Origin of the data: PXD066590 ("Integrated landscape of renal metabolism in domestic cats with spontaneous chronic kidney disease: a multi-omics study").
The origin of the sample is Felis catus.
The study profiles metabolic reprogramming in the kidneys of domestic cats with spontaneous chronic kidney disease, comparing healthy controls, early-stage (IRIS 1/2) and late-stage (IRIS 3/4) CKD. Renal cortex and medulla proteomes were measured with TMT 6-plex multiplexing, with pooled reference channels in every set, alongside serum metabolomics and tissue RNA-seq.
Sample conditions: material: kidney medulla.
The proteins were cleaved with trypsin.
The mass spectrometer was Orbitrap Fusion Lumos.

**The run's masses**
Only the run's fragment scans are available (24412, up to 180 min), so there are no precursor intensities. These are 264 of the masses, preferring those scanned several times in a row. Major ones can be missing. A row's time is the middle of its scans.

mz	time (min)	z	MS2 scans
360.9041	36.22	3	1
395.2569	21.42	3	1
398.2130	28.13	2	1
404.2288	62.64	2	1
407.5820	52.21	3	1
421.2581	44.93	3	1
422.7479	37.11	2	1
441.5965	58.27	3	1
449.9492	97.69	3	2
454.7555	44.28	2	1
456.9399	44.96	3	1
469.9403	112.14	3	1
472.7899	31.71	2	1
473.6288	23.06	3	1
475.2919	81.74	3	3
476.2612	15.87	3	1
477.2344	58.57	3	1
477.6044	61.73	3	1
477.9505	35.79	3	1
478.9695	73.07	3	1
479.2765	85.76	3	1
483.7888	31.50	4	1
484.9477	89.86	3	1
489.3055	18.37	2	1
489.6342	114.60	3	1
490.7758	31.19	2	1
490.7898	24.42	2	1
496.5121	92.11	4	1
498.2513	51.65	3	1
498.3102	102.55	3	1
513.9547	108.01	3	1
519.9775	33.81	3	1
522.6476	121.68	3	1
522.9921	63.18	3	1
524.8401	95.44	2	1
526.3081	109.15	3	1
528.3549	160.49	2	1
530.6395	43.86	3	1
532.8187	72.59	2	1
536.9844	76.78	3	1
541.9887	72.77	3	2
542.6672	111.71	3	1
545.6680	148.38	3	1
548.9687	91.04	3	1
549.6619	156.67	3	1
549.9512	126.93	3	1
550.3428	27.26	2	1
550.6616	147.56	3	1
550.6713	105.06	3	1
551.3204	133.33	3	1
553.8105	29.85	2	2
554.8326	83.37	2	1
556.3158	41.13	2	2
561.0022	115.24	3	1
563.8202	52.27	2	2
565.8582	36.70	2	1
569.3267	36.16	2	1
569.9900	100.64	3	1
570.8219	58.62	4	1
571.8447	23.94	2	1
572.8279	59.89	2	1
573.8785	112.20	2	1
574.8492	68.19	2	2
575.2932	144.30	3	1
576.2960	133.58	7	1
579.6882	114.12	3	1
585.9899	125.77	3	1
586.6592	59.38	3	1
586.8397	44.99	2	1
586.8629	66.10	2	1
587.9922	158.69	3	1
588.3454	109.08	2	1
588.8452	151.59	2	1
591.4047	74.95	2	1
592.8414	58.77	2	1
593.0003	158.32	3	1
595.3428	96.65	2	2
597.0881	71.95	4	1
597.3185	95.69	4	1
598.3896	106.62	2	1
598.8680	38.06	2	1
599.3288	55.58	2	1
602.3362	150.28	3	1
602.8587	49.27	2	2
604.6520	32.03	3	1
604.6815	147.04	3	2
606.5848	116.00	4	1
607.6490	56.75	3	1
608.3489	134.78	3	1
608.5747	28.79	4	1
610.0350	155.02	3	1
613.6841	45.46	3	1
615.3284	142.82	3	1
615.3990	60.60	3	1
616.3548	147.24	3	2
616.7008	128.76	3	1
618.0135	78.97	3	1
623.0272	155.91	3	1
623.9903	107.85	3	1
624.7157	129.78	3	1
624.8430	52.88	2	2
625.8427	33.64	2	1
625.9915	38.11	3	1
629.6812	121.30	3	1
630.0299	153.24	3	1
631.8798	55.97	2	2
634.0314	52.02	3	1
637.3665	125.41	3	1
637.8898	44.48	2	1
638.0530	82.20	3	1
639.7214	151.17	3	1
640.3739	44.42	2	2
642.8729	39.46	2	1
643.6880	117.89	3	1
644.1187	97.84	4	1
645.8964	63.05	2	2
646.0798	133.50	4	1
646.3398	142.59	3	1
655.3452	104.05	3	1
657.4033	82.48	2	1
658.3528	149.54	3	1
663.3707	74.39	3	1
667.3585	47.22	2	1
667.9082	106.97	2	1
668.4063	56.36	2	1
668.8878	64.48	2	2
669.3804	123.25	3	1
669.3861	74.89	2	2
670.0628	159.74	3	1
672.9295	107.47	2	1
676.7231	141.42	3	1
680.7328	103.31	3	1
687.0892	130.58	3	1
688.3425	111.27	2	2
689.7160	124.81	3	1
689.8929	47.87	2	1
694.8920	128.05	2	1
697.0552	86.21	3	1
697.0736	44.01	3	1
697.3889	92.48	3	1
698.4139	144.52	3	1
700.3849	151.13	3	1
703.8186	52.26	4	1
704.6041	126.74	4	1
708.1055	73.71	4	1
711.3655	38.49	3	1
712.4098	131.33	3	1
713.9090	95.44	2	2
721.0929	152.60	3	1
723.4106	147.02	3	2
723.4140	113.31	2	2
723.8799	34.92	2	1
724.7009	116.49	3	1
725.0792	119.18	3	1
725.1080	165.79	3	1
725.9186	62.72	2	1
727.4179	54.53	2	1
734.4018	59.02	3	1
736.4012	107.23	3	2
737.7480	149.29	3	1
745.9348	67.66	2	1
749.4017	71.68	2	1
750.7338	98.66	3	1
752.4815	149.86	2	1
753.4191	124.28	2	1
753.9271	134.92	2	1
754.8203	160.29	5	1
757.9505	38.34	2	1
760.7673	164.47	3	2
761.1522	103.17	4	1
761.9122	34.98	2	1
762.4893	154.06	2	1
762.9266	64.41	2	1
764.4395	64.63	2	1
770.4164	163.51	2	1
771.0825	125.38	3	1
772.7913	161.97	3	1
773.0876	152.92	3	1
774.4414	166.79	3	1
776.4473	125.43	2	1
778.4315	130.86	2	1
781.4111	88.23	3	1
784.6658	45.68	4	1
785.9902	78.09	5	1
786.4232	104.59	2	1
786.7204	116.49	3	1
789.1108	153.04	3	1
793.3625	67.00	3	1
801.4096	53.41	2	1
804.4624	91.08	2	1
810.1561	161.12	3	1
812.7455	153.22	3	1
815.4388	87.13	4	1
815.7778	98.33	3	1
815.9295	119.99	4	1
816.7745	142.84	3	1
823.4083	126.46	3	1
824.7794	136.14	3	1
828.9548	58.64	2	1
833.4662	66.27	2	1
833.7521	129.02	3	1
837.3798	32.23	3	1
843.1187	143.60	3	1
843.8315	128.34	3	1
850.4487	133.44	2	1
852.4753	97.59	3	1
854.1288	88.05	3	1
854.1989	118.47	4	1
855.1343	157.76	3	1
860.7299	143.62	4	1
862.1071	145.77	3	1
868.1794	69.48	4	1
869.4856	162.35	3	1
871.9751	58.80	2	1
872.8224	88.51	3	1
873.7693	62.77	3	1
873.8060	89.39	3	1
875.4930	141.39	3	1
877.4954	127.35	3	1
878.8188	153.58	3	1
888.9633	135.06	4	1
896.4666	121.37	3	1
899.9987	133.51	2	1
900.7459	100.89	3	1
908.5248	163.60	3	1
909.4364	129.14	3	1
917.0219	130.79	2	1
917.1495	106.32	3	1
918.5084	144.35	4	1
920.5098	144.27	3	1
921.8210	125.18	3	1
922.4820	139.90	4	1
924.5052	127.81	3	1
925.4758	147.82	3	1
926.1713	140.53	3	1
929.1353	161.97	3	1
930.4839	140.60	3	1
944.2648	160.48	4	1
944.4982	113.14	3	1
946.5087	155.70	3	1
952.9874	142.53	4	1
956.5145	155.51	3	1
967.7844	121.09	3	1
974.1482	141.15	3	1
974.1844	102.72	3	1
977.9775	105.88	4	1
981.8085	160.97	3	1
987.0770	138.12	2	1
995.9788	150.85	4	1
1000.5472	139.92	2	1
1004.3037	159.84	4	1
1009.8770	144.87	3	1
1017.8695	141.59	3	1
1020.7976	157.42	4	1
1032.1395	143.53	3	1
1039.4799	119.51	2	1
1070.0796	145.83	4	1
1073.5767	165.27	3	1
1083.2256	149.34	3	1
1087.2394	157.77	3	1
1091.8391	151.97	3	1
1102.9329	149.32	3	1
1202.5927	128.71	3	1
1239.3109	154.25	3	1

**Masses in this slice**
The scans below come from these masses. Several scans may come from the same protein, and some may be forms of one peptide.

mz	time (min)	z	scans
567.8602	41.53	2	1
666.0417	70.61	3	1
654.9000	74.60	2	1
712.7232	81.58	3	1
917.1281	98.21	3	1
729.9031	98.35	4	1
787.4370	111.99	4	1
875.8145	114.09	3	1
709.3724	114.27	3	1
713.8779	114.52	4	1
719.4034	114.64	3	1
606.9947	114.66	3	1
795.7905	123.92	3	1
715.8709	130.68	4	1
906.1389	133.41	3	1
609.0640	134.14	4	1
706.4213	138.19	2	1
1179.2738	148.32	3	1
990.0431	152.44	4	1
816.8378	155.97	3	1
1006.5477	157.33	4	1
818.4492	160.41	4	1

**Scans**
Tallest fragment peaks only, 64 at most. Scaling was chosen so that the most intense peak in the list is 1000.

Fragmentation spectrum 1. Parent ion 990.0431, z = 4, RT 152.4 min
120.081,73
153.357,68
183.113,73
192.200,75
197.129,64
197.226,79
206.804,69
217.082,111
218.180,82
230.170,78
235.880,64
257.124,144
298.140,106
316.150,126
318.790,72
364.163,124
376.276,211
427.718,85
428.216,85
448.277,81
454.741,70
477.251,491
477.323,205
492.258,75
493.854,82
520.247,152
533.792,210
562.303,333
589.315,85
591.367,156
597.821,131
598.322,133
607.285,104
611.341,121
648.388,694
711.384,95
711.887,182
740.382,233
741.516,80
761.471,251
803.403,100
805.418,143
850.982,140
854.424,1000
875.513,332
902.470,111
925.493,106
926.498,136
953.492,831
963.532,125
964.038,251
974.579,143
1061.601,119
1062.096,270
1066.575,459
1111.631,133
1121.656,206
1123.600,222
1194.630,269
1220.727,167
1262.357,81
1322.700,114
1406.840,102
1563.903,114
Peptide candidates:
* [+229.1629]-AFYENVLGAQVSEVVPVPEHGVSVVFVNLGNTK[+229.1629] (0.99)
What each peak is:
imm(F) 120.081
internal VP 197.129
internal SE 217.082
intact tag 230.170
internal GAQ 257.124
internal VSE-H2O 298.140
internal VSE 316.150
internal PEH 364.163
y(1)+ 376.276
b(2)+ 448.277
y(2)+ 477.323
y(3)+ 591.367
internal PEHGVS 607.285
b(3)+ 611.341
y(4)+ 648.388
b(4)+ 740.382
y(5)+ 761.471
b(5)+ 854.424
y(6)+ 875.513
a(6)+ 925.493
b(6)+ 953.492
y(16)++ 963.532
y(16)++ iso1 964.038
y(7)+ 974.579
y(18)++ 1061.601
y(18)++ iso1 1062.096
b(7)+ 1066.575
y(8)+ 1121.656
b(8)+ 1123.600
b(9)+ 1194.630
y(9)+ 1220.727
b(10)+ 1322.700

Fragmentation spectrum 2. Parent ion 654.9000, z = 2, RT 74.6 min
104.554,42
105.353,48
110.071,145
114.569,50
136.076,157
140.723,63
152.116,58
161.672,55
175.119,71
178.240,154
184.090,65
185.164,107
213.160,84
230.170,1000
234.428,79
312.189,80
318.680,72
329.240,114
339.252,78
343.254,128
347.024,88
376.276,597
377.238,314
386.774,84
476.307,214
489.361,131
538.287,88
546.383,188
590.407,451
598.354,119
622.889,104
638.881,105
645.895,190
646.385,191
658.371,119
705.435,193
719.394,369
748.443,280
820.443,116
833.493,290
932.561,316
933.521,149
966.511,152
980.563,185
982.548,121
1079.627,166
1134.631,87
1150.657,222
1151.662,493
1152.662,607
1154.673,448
Peptide candidates:
* [+229.1629]-FVQDTLK[+229.1629] (0.99)
What each peak is:
intact tag 230.170
y(1)+ 376.276
b(1)+ 377.238
b(2)+ 476.307
y(2)+ 489.361
y(3)+ 590.407
parent-H2O++ 645.895
parent-NH3++ 646.385
y(4)+ 705.435
b(4)+ 719.394
b(5)+ 820.443
y(5)+ 833.493
y(6)+ 932.561
b(6)+ 933.521

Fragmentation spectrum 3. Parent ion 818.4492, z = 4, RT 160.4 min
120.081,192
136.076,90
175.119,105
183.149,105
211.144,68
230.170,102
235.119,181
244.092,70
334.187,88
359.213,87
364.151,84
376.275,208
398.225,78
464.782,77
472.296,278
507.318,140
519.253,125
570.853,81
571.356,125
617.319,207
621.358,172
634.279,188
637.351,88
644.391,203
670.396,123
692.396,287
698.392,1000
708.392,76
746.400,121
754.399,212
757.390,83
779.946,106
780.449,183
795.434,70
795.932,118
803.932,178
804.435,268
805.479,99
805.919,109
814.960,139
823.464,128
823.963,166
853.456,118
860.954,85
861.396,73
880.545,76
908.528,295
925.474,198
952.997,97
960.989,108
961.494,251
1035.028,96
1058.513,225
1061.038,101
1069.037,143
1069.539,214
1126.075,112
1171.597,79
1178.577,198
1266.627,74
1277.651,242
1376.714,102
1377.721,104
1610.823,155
Peptide candidates:
* [+229.1629]-K[+229.1629]EDITM[+15.9949]WEVNEAFSLVVLANMK[+229.1629] (0.90)
What each peak is:
imm(F) 120.081
intact tag 230.170
y(1)+ 376.275
y(2)+ 507.318
y(3)+ 621.358
y(4)+ 692.396
b(8)++ 754.399
b(9)++ 803.932
b(9)++ iso1 804.435
y(5)+ 805.479
y(13)-H2O++ 823.963
b(10)++ 860.954
b(11)++ 925.474
b(12)++ 960.989
b(14)-H2O++ 1069.037
b(14)-NH3++ 1069.539
b(15)-NH3++ 1126.075

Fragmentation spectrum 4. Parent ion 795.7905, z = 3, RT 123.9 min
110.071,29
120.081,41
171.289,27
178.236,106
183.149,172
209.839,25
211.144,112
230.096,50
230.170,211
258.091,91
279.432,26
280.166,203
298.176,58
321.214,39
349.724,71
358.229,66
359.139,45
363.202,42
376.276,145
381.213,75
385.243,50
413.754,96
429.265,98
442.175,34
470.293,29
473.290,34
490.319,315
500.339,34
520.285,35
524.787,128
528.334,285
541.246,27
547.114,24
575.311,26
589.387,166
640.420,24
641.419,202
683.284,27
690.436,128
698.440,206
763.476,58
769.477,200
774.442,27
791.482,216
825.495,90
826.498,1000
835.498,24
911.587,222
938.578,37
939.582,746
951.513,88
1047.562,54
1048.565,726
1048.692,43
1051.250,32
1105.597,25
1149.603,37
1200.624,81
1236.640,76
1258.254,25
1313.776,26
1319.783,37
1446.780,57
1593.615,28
Peptide candidates:
* [+229.1629]-QAVLGAGLPLSTPC[+57.0215]TTVNK[+229.1629] (0.99)
What each peak is:
internal LP-CO 183.149
internal LP 211.144
internal PC[+57.0215]-CO 230.096
intact tag 230.170
internal PC[+57.0215] 258.091
internal PLS-H2O 280.166
internal PLS 298.176
b(1)+ 358.229
internal TPC[+57.0215] 359.139
y(1)+ 376.276
b(2)+ 429.265
y(2)-NH3+ 473.290
y(2)+ 490.319
a(3)+ 500.339
y(7)++ 524.787
b(3)+ 528.334
y(8)++ 575.311
y(3)+ 589.387
b(4)+ 641.419
y(4)+ 690.436
b(5)+ 698.440
b(6)+ 769.477
y(5)+ 791.482
b(7)+ 826.498
a(8)+ 911.587
b(8)+ 939.582
y(6)+ 951.513
y(7)+ 1048.565
y(8)+ 1149.603
y(9)+ 1236.640
b(12)-H2O+ 1319.783
y(11)+ 1446.780

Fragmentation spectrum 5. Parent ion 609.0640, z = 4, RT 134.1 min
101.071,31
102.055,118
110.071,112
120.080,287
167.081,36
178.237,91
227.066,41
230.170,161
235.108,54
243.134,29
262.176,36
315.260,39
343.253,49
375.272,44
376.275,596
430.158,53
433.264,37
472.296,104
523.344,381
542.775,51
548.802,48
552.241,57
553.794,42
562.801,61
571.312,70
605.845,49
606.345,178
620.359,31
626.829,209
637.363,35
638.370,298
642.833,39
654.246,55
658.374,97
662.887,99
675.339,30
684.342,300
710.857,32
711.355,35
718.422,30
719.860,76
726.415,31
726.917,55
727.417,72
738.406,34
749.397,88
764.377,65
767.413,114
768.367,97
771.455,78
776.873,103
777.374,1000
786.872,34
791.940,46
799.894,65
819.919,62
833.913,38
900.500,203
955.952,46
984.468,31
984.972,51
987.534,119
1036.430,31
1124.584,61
Peptide candidates:
* [+229.1629]-IEWLESHQDADIEDFK[+229.1629] (0.99)
What each peak is:
imm(Q) 101.071
imm(E) 102.055
imm(H) 110.071
imm(F) 120.080
intact tag 230.170
internal LE 243.134
y(2)++ 262.176
a(1)+ 315.260
b(1)+ 343.253
y(1)+ 376.275
internal QDAD 430.158
b(2)+ 472.296
y(2)+ 523.344
b(7)-H2O++ 553.794
b(7)++ 562.801
y(3)-H2O+ 620.359
b(8)++ 626.829
y(3)+ 638.370
b(3)+ 658.374
b(9)-H2O++ 675.339
b(9)++ 684.342
b(10)-H2O++ 710.857
b(10)-H2O++ iso1 711.355
b(10)++ 719.860
y(4)-H2O+ 749.397
y(4)+ 767.413
b(11)-H2O++ 768.367
b(4)+ 771.455
b(11)++ 777.374
b(12)++ 833.913
b(5)+ 900.500
b(14)++ 955.952
b(6)+ 987.534
b(7)+ 1124.584

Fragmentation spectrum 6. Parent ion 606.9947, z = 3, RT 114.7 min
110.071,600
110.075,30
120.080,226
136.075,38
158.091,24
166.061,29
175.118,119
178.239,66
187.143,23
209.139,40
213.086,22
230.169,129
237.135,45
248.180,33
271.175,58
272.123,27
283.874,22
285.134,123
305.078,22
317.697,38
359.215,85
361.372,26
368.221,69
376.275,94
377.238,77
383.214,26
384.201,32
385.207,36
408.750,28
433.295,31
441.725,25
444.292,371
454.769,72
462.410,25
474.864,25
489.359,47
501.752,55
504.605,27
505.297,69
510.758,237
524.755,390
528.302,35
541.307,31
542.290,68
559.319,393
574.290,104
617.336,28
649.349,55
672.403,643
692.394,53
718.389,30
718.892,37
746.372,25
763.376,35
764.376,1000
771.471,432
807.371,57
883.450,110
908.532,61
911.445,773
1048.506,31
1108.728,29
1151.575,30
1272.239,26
Peptide candidates:
* [+229.1629]-FQSGDFHVIN[+0.9840]GVLR (0.99)
What each peak is:
imm(H) 110.071
imm(F) 120.080
y(1)-NH3+ 158.091
y(1)+ 175.118
internal HV-CO 209.139
intact tag 230.169
internal HV 237.135
y(2)-NH3+ 271.175
internal N[+0.9840]GV 272.123
internal FH 285.134
b(1)+ 377.238
internal FHV 384.201
internal VIN[+0.9840]G 385.207
y(4)+ 444.292
y(8)++ 454.769
b(2)+ 505.297
b(7)++ 524.755
y(9)++ 528.302
y(5)-NH3+ 542.290
y(5)+ 559.319
b(8)++ 574.290
b(4)+ 649.349
y(6)+ 672.403
b(5)-H2O+ 746.372
b(5)+ 764.376
y(7)+ 771.471
a(6)+ 883.450
y(8)+ 908.532
b(6)+ 911.445
b(7)+ 1048.506

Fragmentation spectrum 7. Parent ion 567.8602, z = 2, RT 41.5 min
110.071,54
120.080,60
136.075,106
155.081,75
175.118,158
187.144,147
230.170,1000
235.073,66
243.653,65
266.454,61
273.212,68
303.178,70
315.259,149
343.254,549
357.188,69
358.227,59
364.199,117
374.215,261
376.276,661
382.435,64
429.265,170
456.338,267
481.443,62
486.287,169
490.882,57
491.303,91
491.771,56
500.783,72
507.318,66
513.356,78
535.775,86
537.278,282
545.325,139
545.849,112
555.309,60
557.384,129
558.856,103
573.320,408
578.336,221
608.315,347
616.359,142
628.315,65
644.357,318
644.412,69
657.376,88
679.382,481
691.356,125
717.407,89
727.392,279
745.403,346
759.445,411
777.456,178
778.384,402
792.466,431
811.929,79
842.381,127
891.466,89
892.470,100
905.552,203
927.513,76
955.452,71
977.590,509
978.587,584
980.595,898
Peptide candidates: none found

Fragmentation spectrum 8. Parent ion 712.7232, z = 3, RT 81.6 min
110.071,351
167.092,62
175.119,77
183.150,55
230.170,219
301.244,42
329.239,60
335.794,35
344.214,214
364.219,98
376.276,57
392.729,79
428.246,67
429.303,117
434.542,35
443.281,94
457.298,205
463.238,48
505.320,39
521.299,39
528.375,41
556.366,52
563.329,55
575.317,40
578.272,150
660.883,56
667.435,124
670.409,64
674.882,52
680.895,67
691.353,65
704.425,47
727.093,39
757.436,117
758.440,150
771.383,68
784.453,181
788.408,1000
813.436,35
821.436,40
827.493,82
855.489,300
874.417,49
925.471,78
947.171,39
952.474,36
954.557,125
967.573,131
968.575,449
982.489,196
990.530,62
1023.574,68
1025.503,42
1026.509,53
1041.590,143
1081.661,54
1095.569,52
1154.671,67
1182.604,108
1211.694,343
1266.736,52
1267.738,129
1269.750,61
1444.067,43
Peptide candidates:
* [+229.1629]-VNINGGAVSLGHPIGMSGAR (0.99)
What each peak is:
imm(H) 110.071
y(1)+ 175.119
intact tag 230.170
a(1)+ 301.244
b(1)+ 329.239
b(2)+ 443.281
y(9)++ 463.238
a(3)+ 528.375
b(3)+ 556.366
y(6)+ 578.272
b(4)+ 670.409
b(12)++ 674.882
y(7)+ 691.353
y(8)-NH3+ 771.383
b(6)+ 784.453
y(8)+ 788.408
a(7)+ 827.493
b(7)+ 855.489
y(9)+ 925.471
b(8)+ 954.557
y(10)+ 982.489
b(9)-H2O+ 1023.574
b(9)+ 1041.590
y(11)+ 1095.569
b(10)+ 1154.671
y(12)+ 1182.604
b(11)+ 1211.694

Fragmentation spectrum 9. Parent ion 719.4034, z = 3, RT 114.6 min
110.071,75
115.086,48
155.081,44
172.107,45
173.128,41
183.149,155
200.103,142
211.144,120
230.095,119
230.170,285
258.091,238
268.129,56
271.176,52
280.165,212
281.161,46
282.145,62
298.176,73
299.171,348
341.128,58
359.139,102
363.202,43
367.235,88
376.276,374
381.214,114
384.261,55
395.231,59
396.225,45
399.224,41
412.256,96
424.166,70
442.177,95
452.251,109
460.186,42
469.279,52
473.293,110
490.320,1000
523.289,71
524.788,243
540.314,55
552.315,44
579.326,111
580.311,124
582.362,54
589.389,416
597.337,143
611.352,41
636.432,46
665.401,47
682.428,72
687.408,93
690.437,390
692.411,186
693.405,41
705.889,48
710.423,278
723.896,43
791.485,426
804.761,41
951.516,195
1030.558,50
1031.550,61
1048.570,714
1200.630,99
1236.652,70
Against scan 4, this peptide measures about 229.16 Da lighter. Recurring here: that scan's y(2)+, y(3)+, y(4)+, y(5)+, y(6)+, y(7)+, y(7)++ and y(9)+. Shifted by that mass: that scan's b(2)+ to 200.103, b(3)+ to 299.171, b(4)+ to 412.256, b(5)+ to 469.279, b(6)+ to 540.314.
Peptide candidates:
* QAVLGAGLPLSTPC[+57.0215]TTVNK[+229.1629] (0.99)
What each peak is:
a(2)+ 172.107
internal LP-CO 183.149
b(2)+ 200.103
internal LP 211.144
internal PC[+57.0215]-CO 230.095
intact tag 230.170
internal PC[+57.0215] 258.091
a(3)+ 271.176
internal PLS-H2O 280.165
b(3)-H2O+ 281.161
b(3)-NH3+ 282.145
internal PLS 298.176
b(3)+ 299.171
internal TPC[+57.0215]-H2O 341.128
internal TPC[+57.0215] 359.139
y(1)+ 376.276
a(4)+ 384.261
b(4)-NH3+ 395.231
internal PLST 399.224
b(4)+ 412.256
b(5)-NH3+ 452.251
internal TPC[+57.0215]T 460.186
b(5)+ 469.279
y(2)-NH3+ 473.293
y(2)+ 490.320
b(6)-NH3+ 523.289
y(7)++ 524.788
b(6)+ 540.314
b(7)-H2O+ 579.326
b(7)-NH3+ 580.311
y(3)+ 589.389
b(7)+ 597.337
a(8)+ 682.428
y(4)+ 690.437
b(8)-H2O+ 692.411
b(8)+ 710.423
y(11)++ 723.896
y(5)+ 791.485
y(6)+ 951.516
y(7)-H2O+ 1030.558
y(7)-NH3+ 1031.550
y(7)+ 1048.570
y(9)+ 1236.652

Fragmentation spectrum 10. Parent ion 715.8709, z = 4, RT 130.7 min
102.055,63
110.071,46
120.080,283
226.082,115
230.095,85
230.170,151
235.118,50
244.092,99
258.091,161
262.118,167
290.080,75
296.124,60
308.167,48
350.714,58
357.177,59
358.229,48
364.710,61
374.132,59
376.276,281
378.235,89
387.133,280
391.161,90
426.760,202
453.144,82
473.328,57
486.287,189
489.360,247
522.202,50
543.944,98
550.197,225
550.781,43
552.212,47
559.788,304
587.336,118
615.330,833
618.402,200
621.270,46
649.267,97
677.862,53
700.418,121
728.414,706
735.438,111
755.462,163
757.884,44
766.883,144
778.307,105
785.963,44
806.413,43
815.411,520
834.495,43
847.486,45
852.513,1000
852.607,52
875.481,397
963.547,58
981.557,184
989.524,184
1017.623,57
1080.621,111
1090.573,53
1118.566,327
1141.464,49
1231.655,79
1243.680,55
Peptide candidates:
* [+229.1629]-GAQEIFNELPC[+57.0215]EYVEPHELK[+229.1629] (0.99)
What each peak is:
imm(E) 102.055
imm(H) 110.071
imm(F) 120.080
internal NE-H2O 226.082
internal PC[+57.0215]-CO 230.095
intact tag 230.170
internal PH 235.118
internal NE 244.092
internal PC[+57.0215] 258.091
internal FN 262.118
internal C[+57.0215]E 290.080
internal NEL 357.177
b(2)+ 358.229
y(1)+ 376.276
y(4)++ 378.235
internal PC[+57.0215]E 387.133
internal FNE 391.161
y(5)++ 426.760
internal C[+57.0215]EY 453.144
b(3)+ 486.287
y(2)+ 489.360
y(11)+++ 543.944
internal PC[+57.0215]EY 550.197
internal C[+57.0215]EYV 552.212
a(4)+ 587.336
b(4)+ 615.330
y(3)+ 618.402
internal PC[+57.0215]EYV 649.267
y(9)-H2O++ 677.862
a(5)+ 700.418
b(5)+ 728.414
y(4)+ 755.462
y(10)-H2O++ 757.884
y(10)++ 766.883
internal PC[+57.0215]EYVE 778.307
y(11)-H2O++ 806.413
y(11)++ 815.411
y(5)-H2O+ 834.495
a(6)+ 847.486
y(5)+ 852.513
b(6)+ 875.481
y(6)-H2O+ 963.547
y(6)+ 981.557
b(7)+ 989.524
y(7)+ 1080.621
a(8)+ 1090.573
b(8)+ 1118.566
b(9)+ 1231.655
y(8)+ 1243.680

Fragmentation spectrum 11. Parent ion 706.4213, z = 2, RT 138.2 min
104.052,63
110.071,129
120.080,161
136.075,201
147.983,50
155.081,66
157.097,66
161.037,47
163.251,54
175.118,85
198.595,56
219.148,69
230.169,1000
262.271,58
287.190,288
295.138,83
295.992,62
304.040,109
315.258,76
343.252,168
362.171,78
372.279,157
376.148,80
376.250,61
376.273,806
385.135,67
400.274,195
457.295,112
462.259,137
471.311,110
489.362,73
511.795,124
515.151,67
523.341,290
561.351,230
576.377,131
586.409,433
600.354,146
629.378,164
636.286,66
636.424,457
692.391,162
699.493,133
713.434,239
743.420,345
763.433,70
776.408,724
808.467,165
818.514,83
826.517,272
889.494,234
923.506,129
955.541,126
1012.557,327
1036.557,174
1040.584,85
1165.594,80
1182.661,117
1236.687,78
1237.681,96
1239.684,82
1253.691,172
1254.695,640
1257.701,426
Peptide candidates:
* [+229.1629]-GIGFGDIFK[+229.1629] (0.99)
What each peak is:
imm(F) 120.080
intact tag 230.169
b(1)+ 287.190
a(2)+ 372.279
y(1)+ 376.273
b(2)+ 400.274
b(3)+ 457.295
y(2)+ 523.341
y(3)+ 636.424
b(6)+ 776.408
y(5)+ 808.467
b(7)+ 889.494
y(6)+ 955.541
y(7)+ 1012.557
b(8)+ 1036.557
Further peaks fit a co-eluting peptide: [+229.1629]-VNSVNPTVVLTAMGQK[+229.1629]/3 at m/z 706.08, with y(3)+ 561.351, b(4)+ 629.378, y(4)+ 692.391, b(5)+ 743.420, y(5)+ 763.433, b(8)+ 1040.584

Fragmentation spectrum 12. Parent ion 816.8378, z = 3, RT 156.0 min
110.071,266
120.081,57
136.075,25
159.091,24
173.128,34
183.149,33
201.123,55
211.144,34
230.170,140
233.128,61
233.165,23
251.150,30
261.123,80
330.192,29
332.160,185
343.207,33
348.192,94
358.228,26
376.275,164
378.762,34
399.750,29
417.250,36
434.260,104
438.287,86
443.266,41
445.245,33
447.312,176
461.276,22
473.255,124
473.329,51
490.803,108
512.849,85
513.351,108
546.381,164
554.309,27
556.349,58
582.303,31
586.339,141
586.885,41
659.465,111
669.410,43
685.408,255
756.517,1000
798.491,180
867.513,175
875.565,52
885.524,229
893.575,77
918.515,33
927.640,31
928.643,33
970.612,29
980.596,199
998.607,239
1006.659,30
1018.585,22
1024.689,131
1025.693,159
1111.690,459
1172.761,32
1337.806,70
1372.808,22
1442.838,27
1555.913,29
Peptide candidates:
* [+229.1629]-QDLVISLLPYALHPLVAK[+229.1629] (0.99)
What each peak is:
imm(H) 110.071
imm(Y) 136.075
internal IS-CO 173.128
internal LP-CO 183.149
internal IS 201.123
internal LP 211.144
intact tag 230.170
internal PY-CO 233.128
internal LH 251.150
internal PY 261.123
internal PYA 332.160
internal YAL 348.192
b(1)+ 358.228
y(1)+ 376.275
y(5)++ 378.762
internal LPYA 445.245
y(2)+ 447.312
b(2)+ 473.255
y(3)+ 546.381
internal PYALH 582.303
b(3)+ 586.339
y(4)+ 659.465
y(10)++ 669.410
b(4)+ 685.408
y(5)+ 756.517
b(5)+ 798.491
b(6)-H2O+ 867.513
b(6)+ 885.524
y(6)+ 893.575
a(7)+ 970.612
b(7)-H2O+ 980.596
b(7)+ 998.607
y(7)+ 1006.659
b(8)+ 1111.690
y(10)+ 1337.806
b(11)+ 1442.838

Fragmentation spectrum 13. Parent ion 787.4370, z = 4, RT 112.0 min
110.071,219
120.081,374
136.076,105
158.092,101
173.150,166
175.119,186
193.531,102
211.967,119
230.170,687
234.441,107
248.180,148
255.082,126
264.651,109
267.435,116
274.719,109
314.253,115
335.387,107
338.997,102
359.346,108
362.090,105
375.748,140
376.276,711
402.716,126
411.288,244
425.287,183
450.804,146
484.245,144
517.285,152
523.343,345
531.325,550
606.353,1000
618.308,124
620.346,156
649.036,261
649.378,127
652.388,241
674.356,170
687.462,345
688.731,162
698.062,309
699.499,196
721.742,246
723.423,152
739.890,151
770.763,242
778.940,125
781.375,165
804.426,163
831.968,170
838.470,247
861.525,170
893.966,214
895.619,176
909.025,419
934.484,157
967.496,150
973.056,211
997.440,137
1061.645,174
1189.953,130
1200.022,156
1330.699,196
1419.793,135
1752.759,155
Peptide candidates:
* [+229.1629]-YK[+229.1629]VPDGK[+229.1629]PEN[+0.9840]QFAFNAEFK[+229.1629] (0.95)
What each peak is:
imm(F) 120.081
imm(Y) 136.076
intact tag 230.170
b(2)++ 375.748
y(1)+ 376.276
b(3)++ 425.287
y(2)+ 523.343
b(5)++ 531.325
b(10)+++ 606.353
b(11)+++ 649.036
y(3)+ 652.388
b(12)+++ 698.062
b(13)+++ 721.742
y(4)+ 723.423
b(14)+++ 770.763
b(10)++ 909.025
b(11)++ 973.056
b(5)+ 1061.645
y(9)+ 1330.699

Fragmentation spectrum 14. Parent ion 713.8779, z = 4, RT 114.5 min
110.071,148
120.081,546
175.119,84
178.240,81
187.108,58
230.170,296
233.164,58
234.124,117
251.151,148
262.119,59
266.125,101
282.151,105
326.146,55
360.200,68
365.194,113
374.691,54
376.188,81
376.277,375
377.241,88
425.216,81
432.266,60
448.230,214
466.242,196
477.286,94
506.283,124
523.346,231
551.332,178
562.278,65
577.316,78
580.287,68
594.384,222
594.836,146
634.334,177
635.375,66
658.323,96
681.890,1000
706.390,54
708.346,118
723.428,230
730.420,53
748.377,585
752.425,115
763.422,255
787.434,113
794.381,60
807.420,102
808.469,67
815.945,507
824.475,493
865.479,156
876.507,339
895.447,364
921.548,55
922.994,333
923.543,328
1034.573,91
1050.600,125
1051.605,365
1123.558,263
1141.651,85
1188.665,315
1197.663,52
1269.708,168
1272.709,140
Peptide candidates:
* LHGGTPANFLDVGGGATVHQVTEAFK[+229.1629] (0.99)
What each peak is:
imm(H) 110.071
imm(F) 120.081
intact tag 230.170
internal NF-CO 234.124
b(2)+ 251.151
internal NF 262.119
internal HQ 266.125
b(6)++ 282.151
b(4)+ 365.194
b(8)++ 374.691
internal FLD 376.188
y(1)+ 376.277
b(9)++ 448.230
b(5)+ 466.242
y(12)+++ 506.283
y(2)+ 523.346
b(11)++ 562.278
y(15)+++ 577.316
y(3)+ 594.384
y(8)++ 594.836
b(7)+ 634.334
internal PANFLD 658.323
y(4)+ 723.428
b(8)+ 748.377
y(13)++ 787.434
y(14)++ 815.945
y(5)+ 824.475
y(15)++ 865.479
b(9)+ 895.447
y(16)++ 922.994
y(6)+ 923.543
y(7)-NH3+ 1034.573
y(7)+ 1051.605
b(11)+ 1123.558
y(8)+ 1188.665

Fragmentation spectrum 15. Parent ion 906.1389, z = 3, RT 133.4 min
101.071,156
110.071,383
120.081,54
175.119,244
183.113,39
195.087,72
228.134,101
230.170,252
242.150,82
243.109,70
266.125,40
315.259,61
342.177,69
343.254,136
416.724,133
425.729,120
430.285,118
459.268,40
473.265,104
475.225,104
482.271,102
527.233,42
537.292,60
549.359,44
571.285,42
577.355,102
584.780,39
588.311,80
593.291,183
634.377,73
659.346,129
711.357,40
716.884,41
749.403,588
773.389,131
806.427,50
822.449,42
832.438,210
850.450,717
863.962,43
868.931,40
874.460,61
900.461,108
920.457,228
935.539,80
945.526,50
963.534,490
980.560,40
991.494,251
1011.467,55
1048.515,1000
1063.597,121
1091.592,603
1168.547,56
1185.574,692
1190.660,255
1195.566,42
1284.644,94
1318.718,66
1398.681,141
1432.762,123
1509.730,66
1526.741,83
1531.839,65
Peptide candidates:
* [+229.1629]-LSFGDTLQVQNVHGAFNALGGADR (0.99)
What each peak is:
imm(Q) 101.071
imm(H) 110.071
imm(F) 120.081
y(1)+ 175.119
internal HG 195.087
internal QV 228.134
intact tag 230.170
internal LQ 242.150
internal QN 243.109
internal HGA 266.125
a(1)+ 315.259
internal VQN 342.177
b(1)+ 343.254
b(2)+ 430.285
y(5)+ 475.225
a(3)+ 549.359
y(6)-NH3+ 571.285
b(3)+ 577.355
y(12)-NH3++ 584.780
y(6)+ 588.311
y(12)++ 593.291
b(4)+ 634.377
y(7)+ 659.346
b(5)+ 749.403
y(8)+ 773.389
b(6)-H2O+ 832.438
b(6)+ 850.450
y(17)-NH3++ 868.931
parent-NH3+++ 900.461
y(9)+ 920.457
a(7)+ 935.539
b(7)-H2O+ 945.526
b(7)+ 963.534
y(10)+ 991.494
y(11)+ 1048.515
a(8)+ 1063.597
b(8)+ 1091.592
y(12)-NH3+ 1168.547
y(12)+ 1185.574
b(9)+ 1190.660
y(13)+ 1284.644
b(10)+ 1318.718
y(14)+ 1398.681
b(11)+ 1432.762
y(15)-NH3+ 1509.730
y(15)+ 1526.741
b(12)+ 1531.839

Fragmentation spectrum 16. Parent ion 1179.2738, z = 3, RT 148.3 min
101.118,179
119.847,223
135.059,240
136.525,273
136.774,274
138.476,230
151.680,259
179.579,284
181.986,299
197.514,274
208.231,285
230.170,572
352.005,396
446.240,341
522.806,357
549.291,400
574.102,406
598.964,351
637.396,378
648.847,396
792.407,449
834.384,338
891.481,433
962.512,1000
Peptide candidates:
* [+229.1629]-FGDATAVAPPVC[+57.0215]LLPNSHYEQVMTAFGGK[+229.1629] (0.60)
What each peak is:
intact tag 230.170
b(3)+ 549.291
y(4)+ 637.396
y(10)++ 648.847
b(6)+ 792.407
b(7)+ 891.481
b(8)+ 962.512

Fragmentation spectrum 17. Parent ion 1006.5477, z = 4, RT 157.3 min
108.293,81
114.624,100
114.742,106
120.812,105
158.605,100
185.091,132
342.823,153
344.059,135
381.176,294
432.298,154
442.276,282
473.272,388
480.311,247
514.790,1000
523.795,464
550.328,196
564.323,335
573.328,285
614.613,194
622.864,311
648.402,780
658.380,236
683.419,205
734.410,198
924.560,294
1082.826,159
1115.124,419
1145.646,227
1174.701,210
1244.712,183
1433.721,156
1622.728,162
Peptide candidates:
* [+229.1629]-LHPAPEATVVATC[+57.0215]AFPSVQAAVDSTVHILQAAVPVAR (0.90)
What each peak is:
internal PS 185.091
y(4)+ 442.276
b(7)++ 473.272
b(2)+ 480.311
b(8)-H2O++ 514.790
b(8)++ 523.795
b(9)-H2O++ 564.323
b(9)++ 573.328
b(10)++ 622.864
b(4)+ 648.402
b(11)++ 658.380
y(7)+ 683.419
y(9)+ 924.560
y(22)++ 1115.124
b(9)+ 1145.646
y(11)+ 1174.701
b(10)+ 1244.712

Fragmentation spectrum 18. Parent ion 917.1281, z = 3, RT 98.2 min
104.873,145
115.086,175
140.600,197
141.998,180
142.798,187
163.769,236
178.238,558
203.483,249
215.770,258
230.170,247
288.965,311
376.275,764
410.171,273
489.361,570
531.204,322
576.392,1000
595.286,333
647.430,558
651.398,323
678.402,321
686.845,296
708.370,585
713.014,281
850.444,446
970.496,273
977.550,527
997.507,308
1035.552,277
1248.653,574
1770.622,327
Peptide candidates: not identified

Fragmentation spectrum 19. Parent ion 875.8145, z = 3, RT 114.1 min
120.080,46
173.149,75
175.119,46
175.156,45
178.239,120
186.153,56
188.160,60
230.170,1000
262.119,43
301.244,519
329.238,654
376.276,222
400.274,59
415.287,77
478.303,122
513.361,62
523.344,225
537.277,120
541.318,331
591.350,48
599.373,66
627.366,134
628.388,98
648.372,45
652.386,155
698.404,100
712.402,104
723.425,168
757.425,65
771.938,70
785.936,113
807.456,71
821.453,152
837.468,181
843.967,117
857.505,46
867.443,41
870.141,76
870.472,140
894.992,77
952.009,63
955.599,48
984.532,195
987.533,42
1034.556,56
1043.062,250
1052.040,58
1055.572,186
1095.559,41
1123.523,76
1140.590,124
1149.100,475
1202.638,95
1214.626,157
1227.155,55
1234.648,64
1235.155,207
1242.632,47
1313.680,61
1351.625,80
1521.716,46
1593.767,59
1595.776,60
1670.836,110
Relative to scan 13, this peptide measures about 521.30 Da lighter. The peaks in common include scan 13's y(1)+, y(2)+, y(3)+ and y(4)+. Moved by the same mass, divided by the ion's charge: that scan's b(10)++ to 648.372 (b(8)++ here), b(11)++ to 712.402 (b(9)++ here).
Peptide candidates:
* [+229.1629]-VPDGK[+229.1629]PENQFAFNAEFK[+229.1629] (0.99)
What each peak is:
imm(F) 120.080
intact tag 230.170
internal FN 262.119
a(1)+ 301.244
b(1)+ 329.238
y(1)+ 376.276
internal GK[+229.1629] 415.287
b(5)++ 478.303
y(2)+ 523.344
b(3)+ 541.318
b(7)++ 591.350
internal PDGK[+229.1629] 627.366
b(8)++ 648.372
y(3)+ 652.386
internal K[+229.1629]PEN 698.404
b(9)++ 712.402
y(4)+ 723.425
b(10)++ 785.936
b(11)++ 821.453
y(5)+ 837.468
parent-NH3+++ 870.141
parent-NH3+++ iso1 870.472
b(12)++ 894.992
b(13)++ 952.009
b(5)+ 955.599
y(6)+ 984.532
b(14)++ 987.533
y(14)-NH3++ 1034.556
y(14)++ 1043.062
b(15)++ 1052.040
y(7)+ 1055.572
y(16)-NH3++ 1140.590
y(16)++ 1149.100
y(8)+ 1202.638
y(9)-NH3+ 1313.680
y(12)+ 1670.836

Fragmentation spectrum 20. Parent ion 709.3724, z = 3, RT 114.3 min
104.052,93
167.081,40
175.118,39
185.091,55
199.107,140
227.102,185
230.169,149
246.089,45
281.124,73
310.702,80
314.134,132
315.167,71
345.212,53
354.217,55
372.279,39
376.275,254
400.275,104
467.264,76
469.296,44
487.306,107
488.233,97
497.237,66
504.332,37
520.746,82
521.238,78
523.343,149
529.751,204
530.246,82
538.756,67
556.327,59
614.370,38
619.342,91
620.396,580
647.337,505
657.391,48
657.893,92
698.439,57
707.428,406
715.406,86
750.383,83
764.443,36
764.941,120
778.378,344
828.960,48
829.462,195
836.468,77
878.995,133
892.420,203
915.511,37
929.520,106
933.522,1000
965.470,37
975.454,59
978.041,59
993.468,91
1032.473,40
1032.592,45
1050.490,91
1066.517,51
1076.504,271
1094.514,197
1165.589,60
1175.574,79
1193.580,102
Peptide candidates:
* [+229.1629]-GISC[+57.0215]MNTTVPESPFK[+229.1629] (0.99)
What each peak is:
imm(M) 104.052
internal SP-H2O 167.081
internal SP 185.091
internal PE-CO 199.107
internal PE 227.102
intact tag 230.169
internal MN 246.089
y(3)++ 310.702
internal PES 314.134
y(4)-H2O++ 345.212
y(4)++ 354.217
a(2)+ 372.279
y(1)+ 376.275
b(2)+ 400.275
y(6)++ 467.264
b(3)-H2O+ 469.296
b(3)+ 487.306
y(2)+ 523.343
a(4)+ 619.342
y(3)+ 620.396
b(4)+ 647.337
y(4)+ 707.428
a(5)+ 750.383
b(5)+ 778.378
y(5)+ 836.468
b(6)+ 892.420
y(6)-H2O+ 915.511
y(6)+ 933.522
a(7)+ 965.470
b(7)-H2O+ 975.454
b(7)+ 993.468
y(7)+ 1032.592
a(8)+ 1066.517
b(8)-H2O+ 1076.504
b(8)+ 1094.514
a(9)+ 1165.589
b(9)-H2O+ 1175.574
b(9)+ 1193.580

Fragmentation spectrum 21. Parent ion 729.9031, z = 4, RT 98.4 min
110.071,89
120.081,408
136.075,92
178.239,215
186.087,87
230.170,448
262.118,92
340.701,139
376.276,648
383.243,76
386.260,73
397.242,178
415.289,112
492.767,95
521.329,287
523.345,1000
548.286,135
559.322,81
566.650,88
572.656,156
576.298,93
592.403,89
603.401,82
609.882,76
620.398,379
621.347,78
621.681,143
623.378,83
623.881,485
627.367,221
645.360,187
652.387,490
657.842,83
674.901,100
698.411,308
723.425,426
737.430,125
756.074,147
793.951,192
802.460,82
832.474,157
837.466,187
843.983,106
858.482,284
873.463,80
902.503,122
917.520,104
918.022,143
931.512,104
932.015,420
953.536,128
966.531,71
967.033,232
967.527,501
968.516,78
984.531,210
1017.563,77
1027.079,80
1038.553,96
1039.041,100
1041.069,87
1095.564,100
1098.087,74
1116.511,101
Relative to scan 13, this peptide measures about 230.14 Da lighter. Shared peaks include scan 13's y(1)+, y(2)+, y(3)+ and y(4)+. Shifted by that mass, divided by the ion's charge: scan 13's b(10)++ to 793.951, b(12)+++ to 621.347.
Peptide candidates:
* YK[+229.1629]VPDGK[+229.1629]PENQFAFNAEFK[+229.1629] (0.99)
What each peak is:
imm(F) 120.081
imm(Y) 136.075
internal NA 186.087
intact tag 230.170
internal FN 262.118
y(1)+ 376.276
internal GK[+229.1629] 415.289
y(6)++ 492.767
b(2)+ 521.329
y(2)+ 523.345
a(3)+ 592.403
b(3)+ 620.398
b(12)+++ 621.347
b(12)+++ iso1 621.681
b(7)++ 623.881
internal PDGK[+229.1629] 627.367
y(3)+ 652.387
y(4)+ 723.425
b(10)++ 793.951
b(5)+ 832.474
y(5)+ 837.466
b(12)++ 931.512
y(6)-H2O+ 966.531
b(13)++ 967.033
b(13)++ iso1 967.527
y(6)+ 984.531
y(7)-NH3+ 1038.553

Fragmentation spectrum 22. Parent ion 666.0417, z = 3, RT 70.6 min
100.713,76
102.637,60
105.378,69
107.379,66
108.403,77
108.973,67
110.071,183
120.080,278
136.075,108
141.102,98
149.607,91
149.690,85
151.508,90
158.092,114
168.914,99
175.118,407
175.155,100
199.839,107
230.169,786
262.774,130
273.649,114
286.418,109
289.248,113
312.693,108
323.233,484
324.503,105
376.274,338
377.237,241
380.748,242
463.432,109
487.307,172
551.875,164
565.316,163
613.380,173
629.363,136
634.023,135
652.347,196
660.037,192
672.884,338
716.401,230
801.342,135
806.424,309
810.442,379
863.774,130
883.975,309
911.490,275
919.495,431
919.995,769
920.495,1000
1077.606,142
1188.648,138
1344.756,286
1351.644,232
Peptide candidates:
* [+229.1629]-FTSSPGLSTEDLK[+229.1629]R (0.99)
What each peak is:
imm(F) 120.080
y(1)-NH3+ 158.092
y(1)+ 175.118
intact tag 230.169
y(3)++ 323.233
b(1)+ 377.237
y(4)++ 380.748
b(3)+ 565.316
b(4)+ 652.347
parent-H2O+++ 660.037
y(10)++ 672.884
y(11)++ 716.401
b(6)+ 806.424
y(13)++ 810.442
b(13)++ 911.490
b(7)+ 919.495
y(7)+ 1077.606
y(10)+ 1344.756
b(11)+ 1351.644

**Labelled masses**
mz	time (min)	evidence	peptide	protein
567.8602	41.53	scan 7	not assigned	-
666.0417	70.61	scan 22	[+229.1629]-FTSSPGLSTEDLK[+229.1629]R	CASK
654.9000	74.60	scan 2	[+229.1629]-FVQDTLK[+229.1629]	TRAPPC3
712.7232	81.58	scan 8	[+229.1629]-VNINGGAVSLGHPIGMSGAR	ACAT1
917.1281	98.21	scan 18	not assigned	-
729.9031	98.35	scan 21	YK[+229.1629]VPDGK[+229.1629]PENQFAFNAEFK[+229.1629]	PPA1
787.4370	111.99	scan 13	[+229.1629]-YK[+229.1629]VPDGK[+229.1629]PEN[+0.9840]QFAFNAEFK[+229.1629]	PPA1
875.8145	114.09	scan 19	[+229.1629]-VPDGK[+229.1629]PENQFAFNAEFK[+229.1629]	PPA1
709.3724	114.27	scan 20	[+229.1629]-GISC[+57.0215]MNTTVPESPFK[+229.1629]	PPA1
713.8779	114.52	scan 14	LHGGTPANFLDVGGGATVHQVTEAFK[+229.1629]	SUCLA2
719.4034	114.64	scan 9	QAVLGAGLPLSTPC[+57.0215]TTVNK[+229.1629]	ACAT1
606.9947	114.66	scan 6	[+229.1629]-FQSGDFHVIN[+0.9840]GVLR	CSE1L
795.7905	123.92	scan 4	[+229.1629]-QAVLGAGLPLSTPC[+57.0215]TTVNK[+229.1629]	ACAT1
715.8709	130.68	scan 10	[+229.1629]-GAQEIFNELPC[+57.0215]EYVEPHELK[+229.1629]	AASS
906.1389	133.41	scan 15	[+229.1629]-LSFGDTLQVQNVHGAFNALGGADR	ERGIC1
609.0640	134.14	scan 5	[+229.1629]-IEWLESHQDADIEDFK[+229.1629]	HSPA5
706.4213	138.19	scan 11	[+229.1629]-GIGFGDIFK[+229.1629]	CD2AP
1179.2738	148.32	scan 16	[+229.1629]-FGDATAVAPPVC[+57.0215]LLPNSHYEQVMTAFGGK[+229.1629] (uncertain)	HACL1, if the peptide is right
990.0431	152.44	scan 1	[+229.1629]-AFYENVLGAQVSEVVPVPEHGVSVVFVNLGNTK[+229.1629]	MCEE
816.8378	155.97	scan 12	[+229.1629]-QDLVISLLPYALHPLVAK[+229.1629]	AASS
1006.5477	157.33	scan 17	[+229.1629]-LHPAPEATVVATC[+57.0215]AFPSVQAAVDSTVHILQAAVPVAR	LDHD
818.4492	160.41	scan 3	[+229.1629]-K[+229.1629]EDITM[+15.9949]WEVNEAFSLVVLANMK[+229.1629]	ACAT1

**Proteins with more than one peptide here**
- Scans 3, 4, 8 and 9: 3 peptides of Acetyl-CoA acetyltransferase, mitochondrial (ACAT1, A0ABI7XE45). These scans cover residues 106-124, 344-365 and 374-393 of its 427 residues.
- Scans 10 and 12: 2 peptides of Saccharopine dehydrogenase (NAD(+), L-glutamate-forming) (AASS, A0ABI7W0N0). These scans cover residues 303-322 and 620-637 of its 999 residues.
- Scans 13, 19, 20 and 21: 3 peptides of inorganic diphosphatase (PPA1, A0ABI7YW96). These scans cover residues 193-211 and 239-253 of its 289 residues.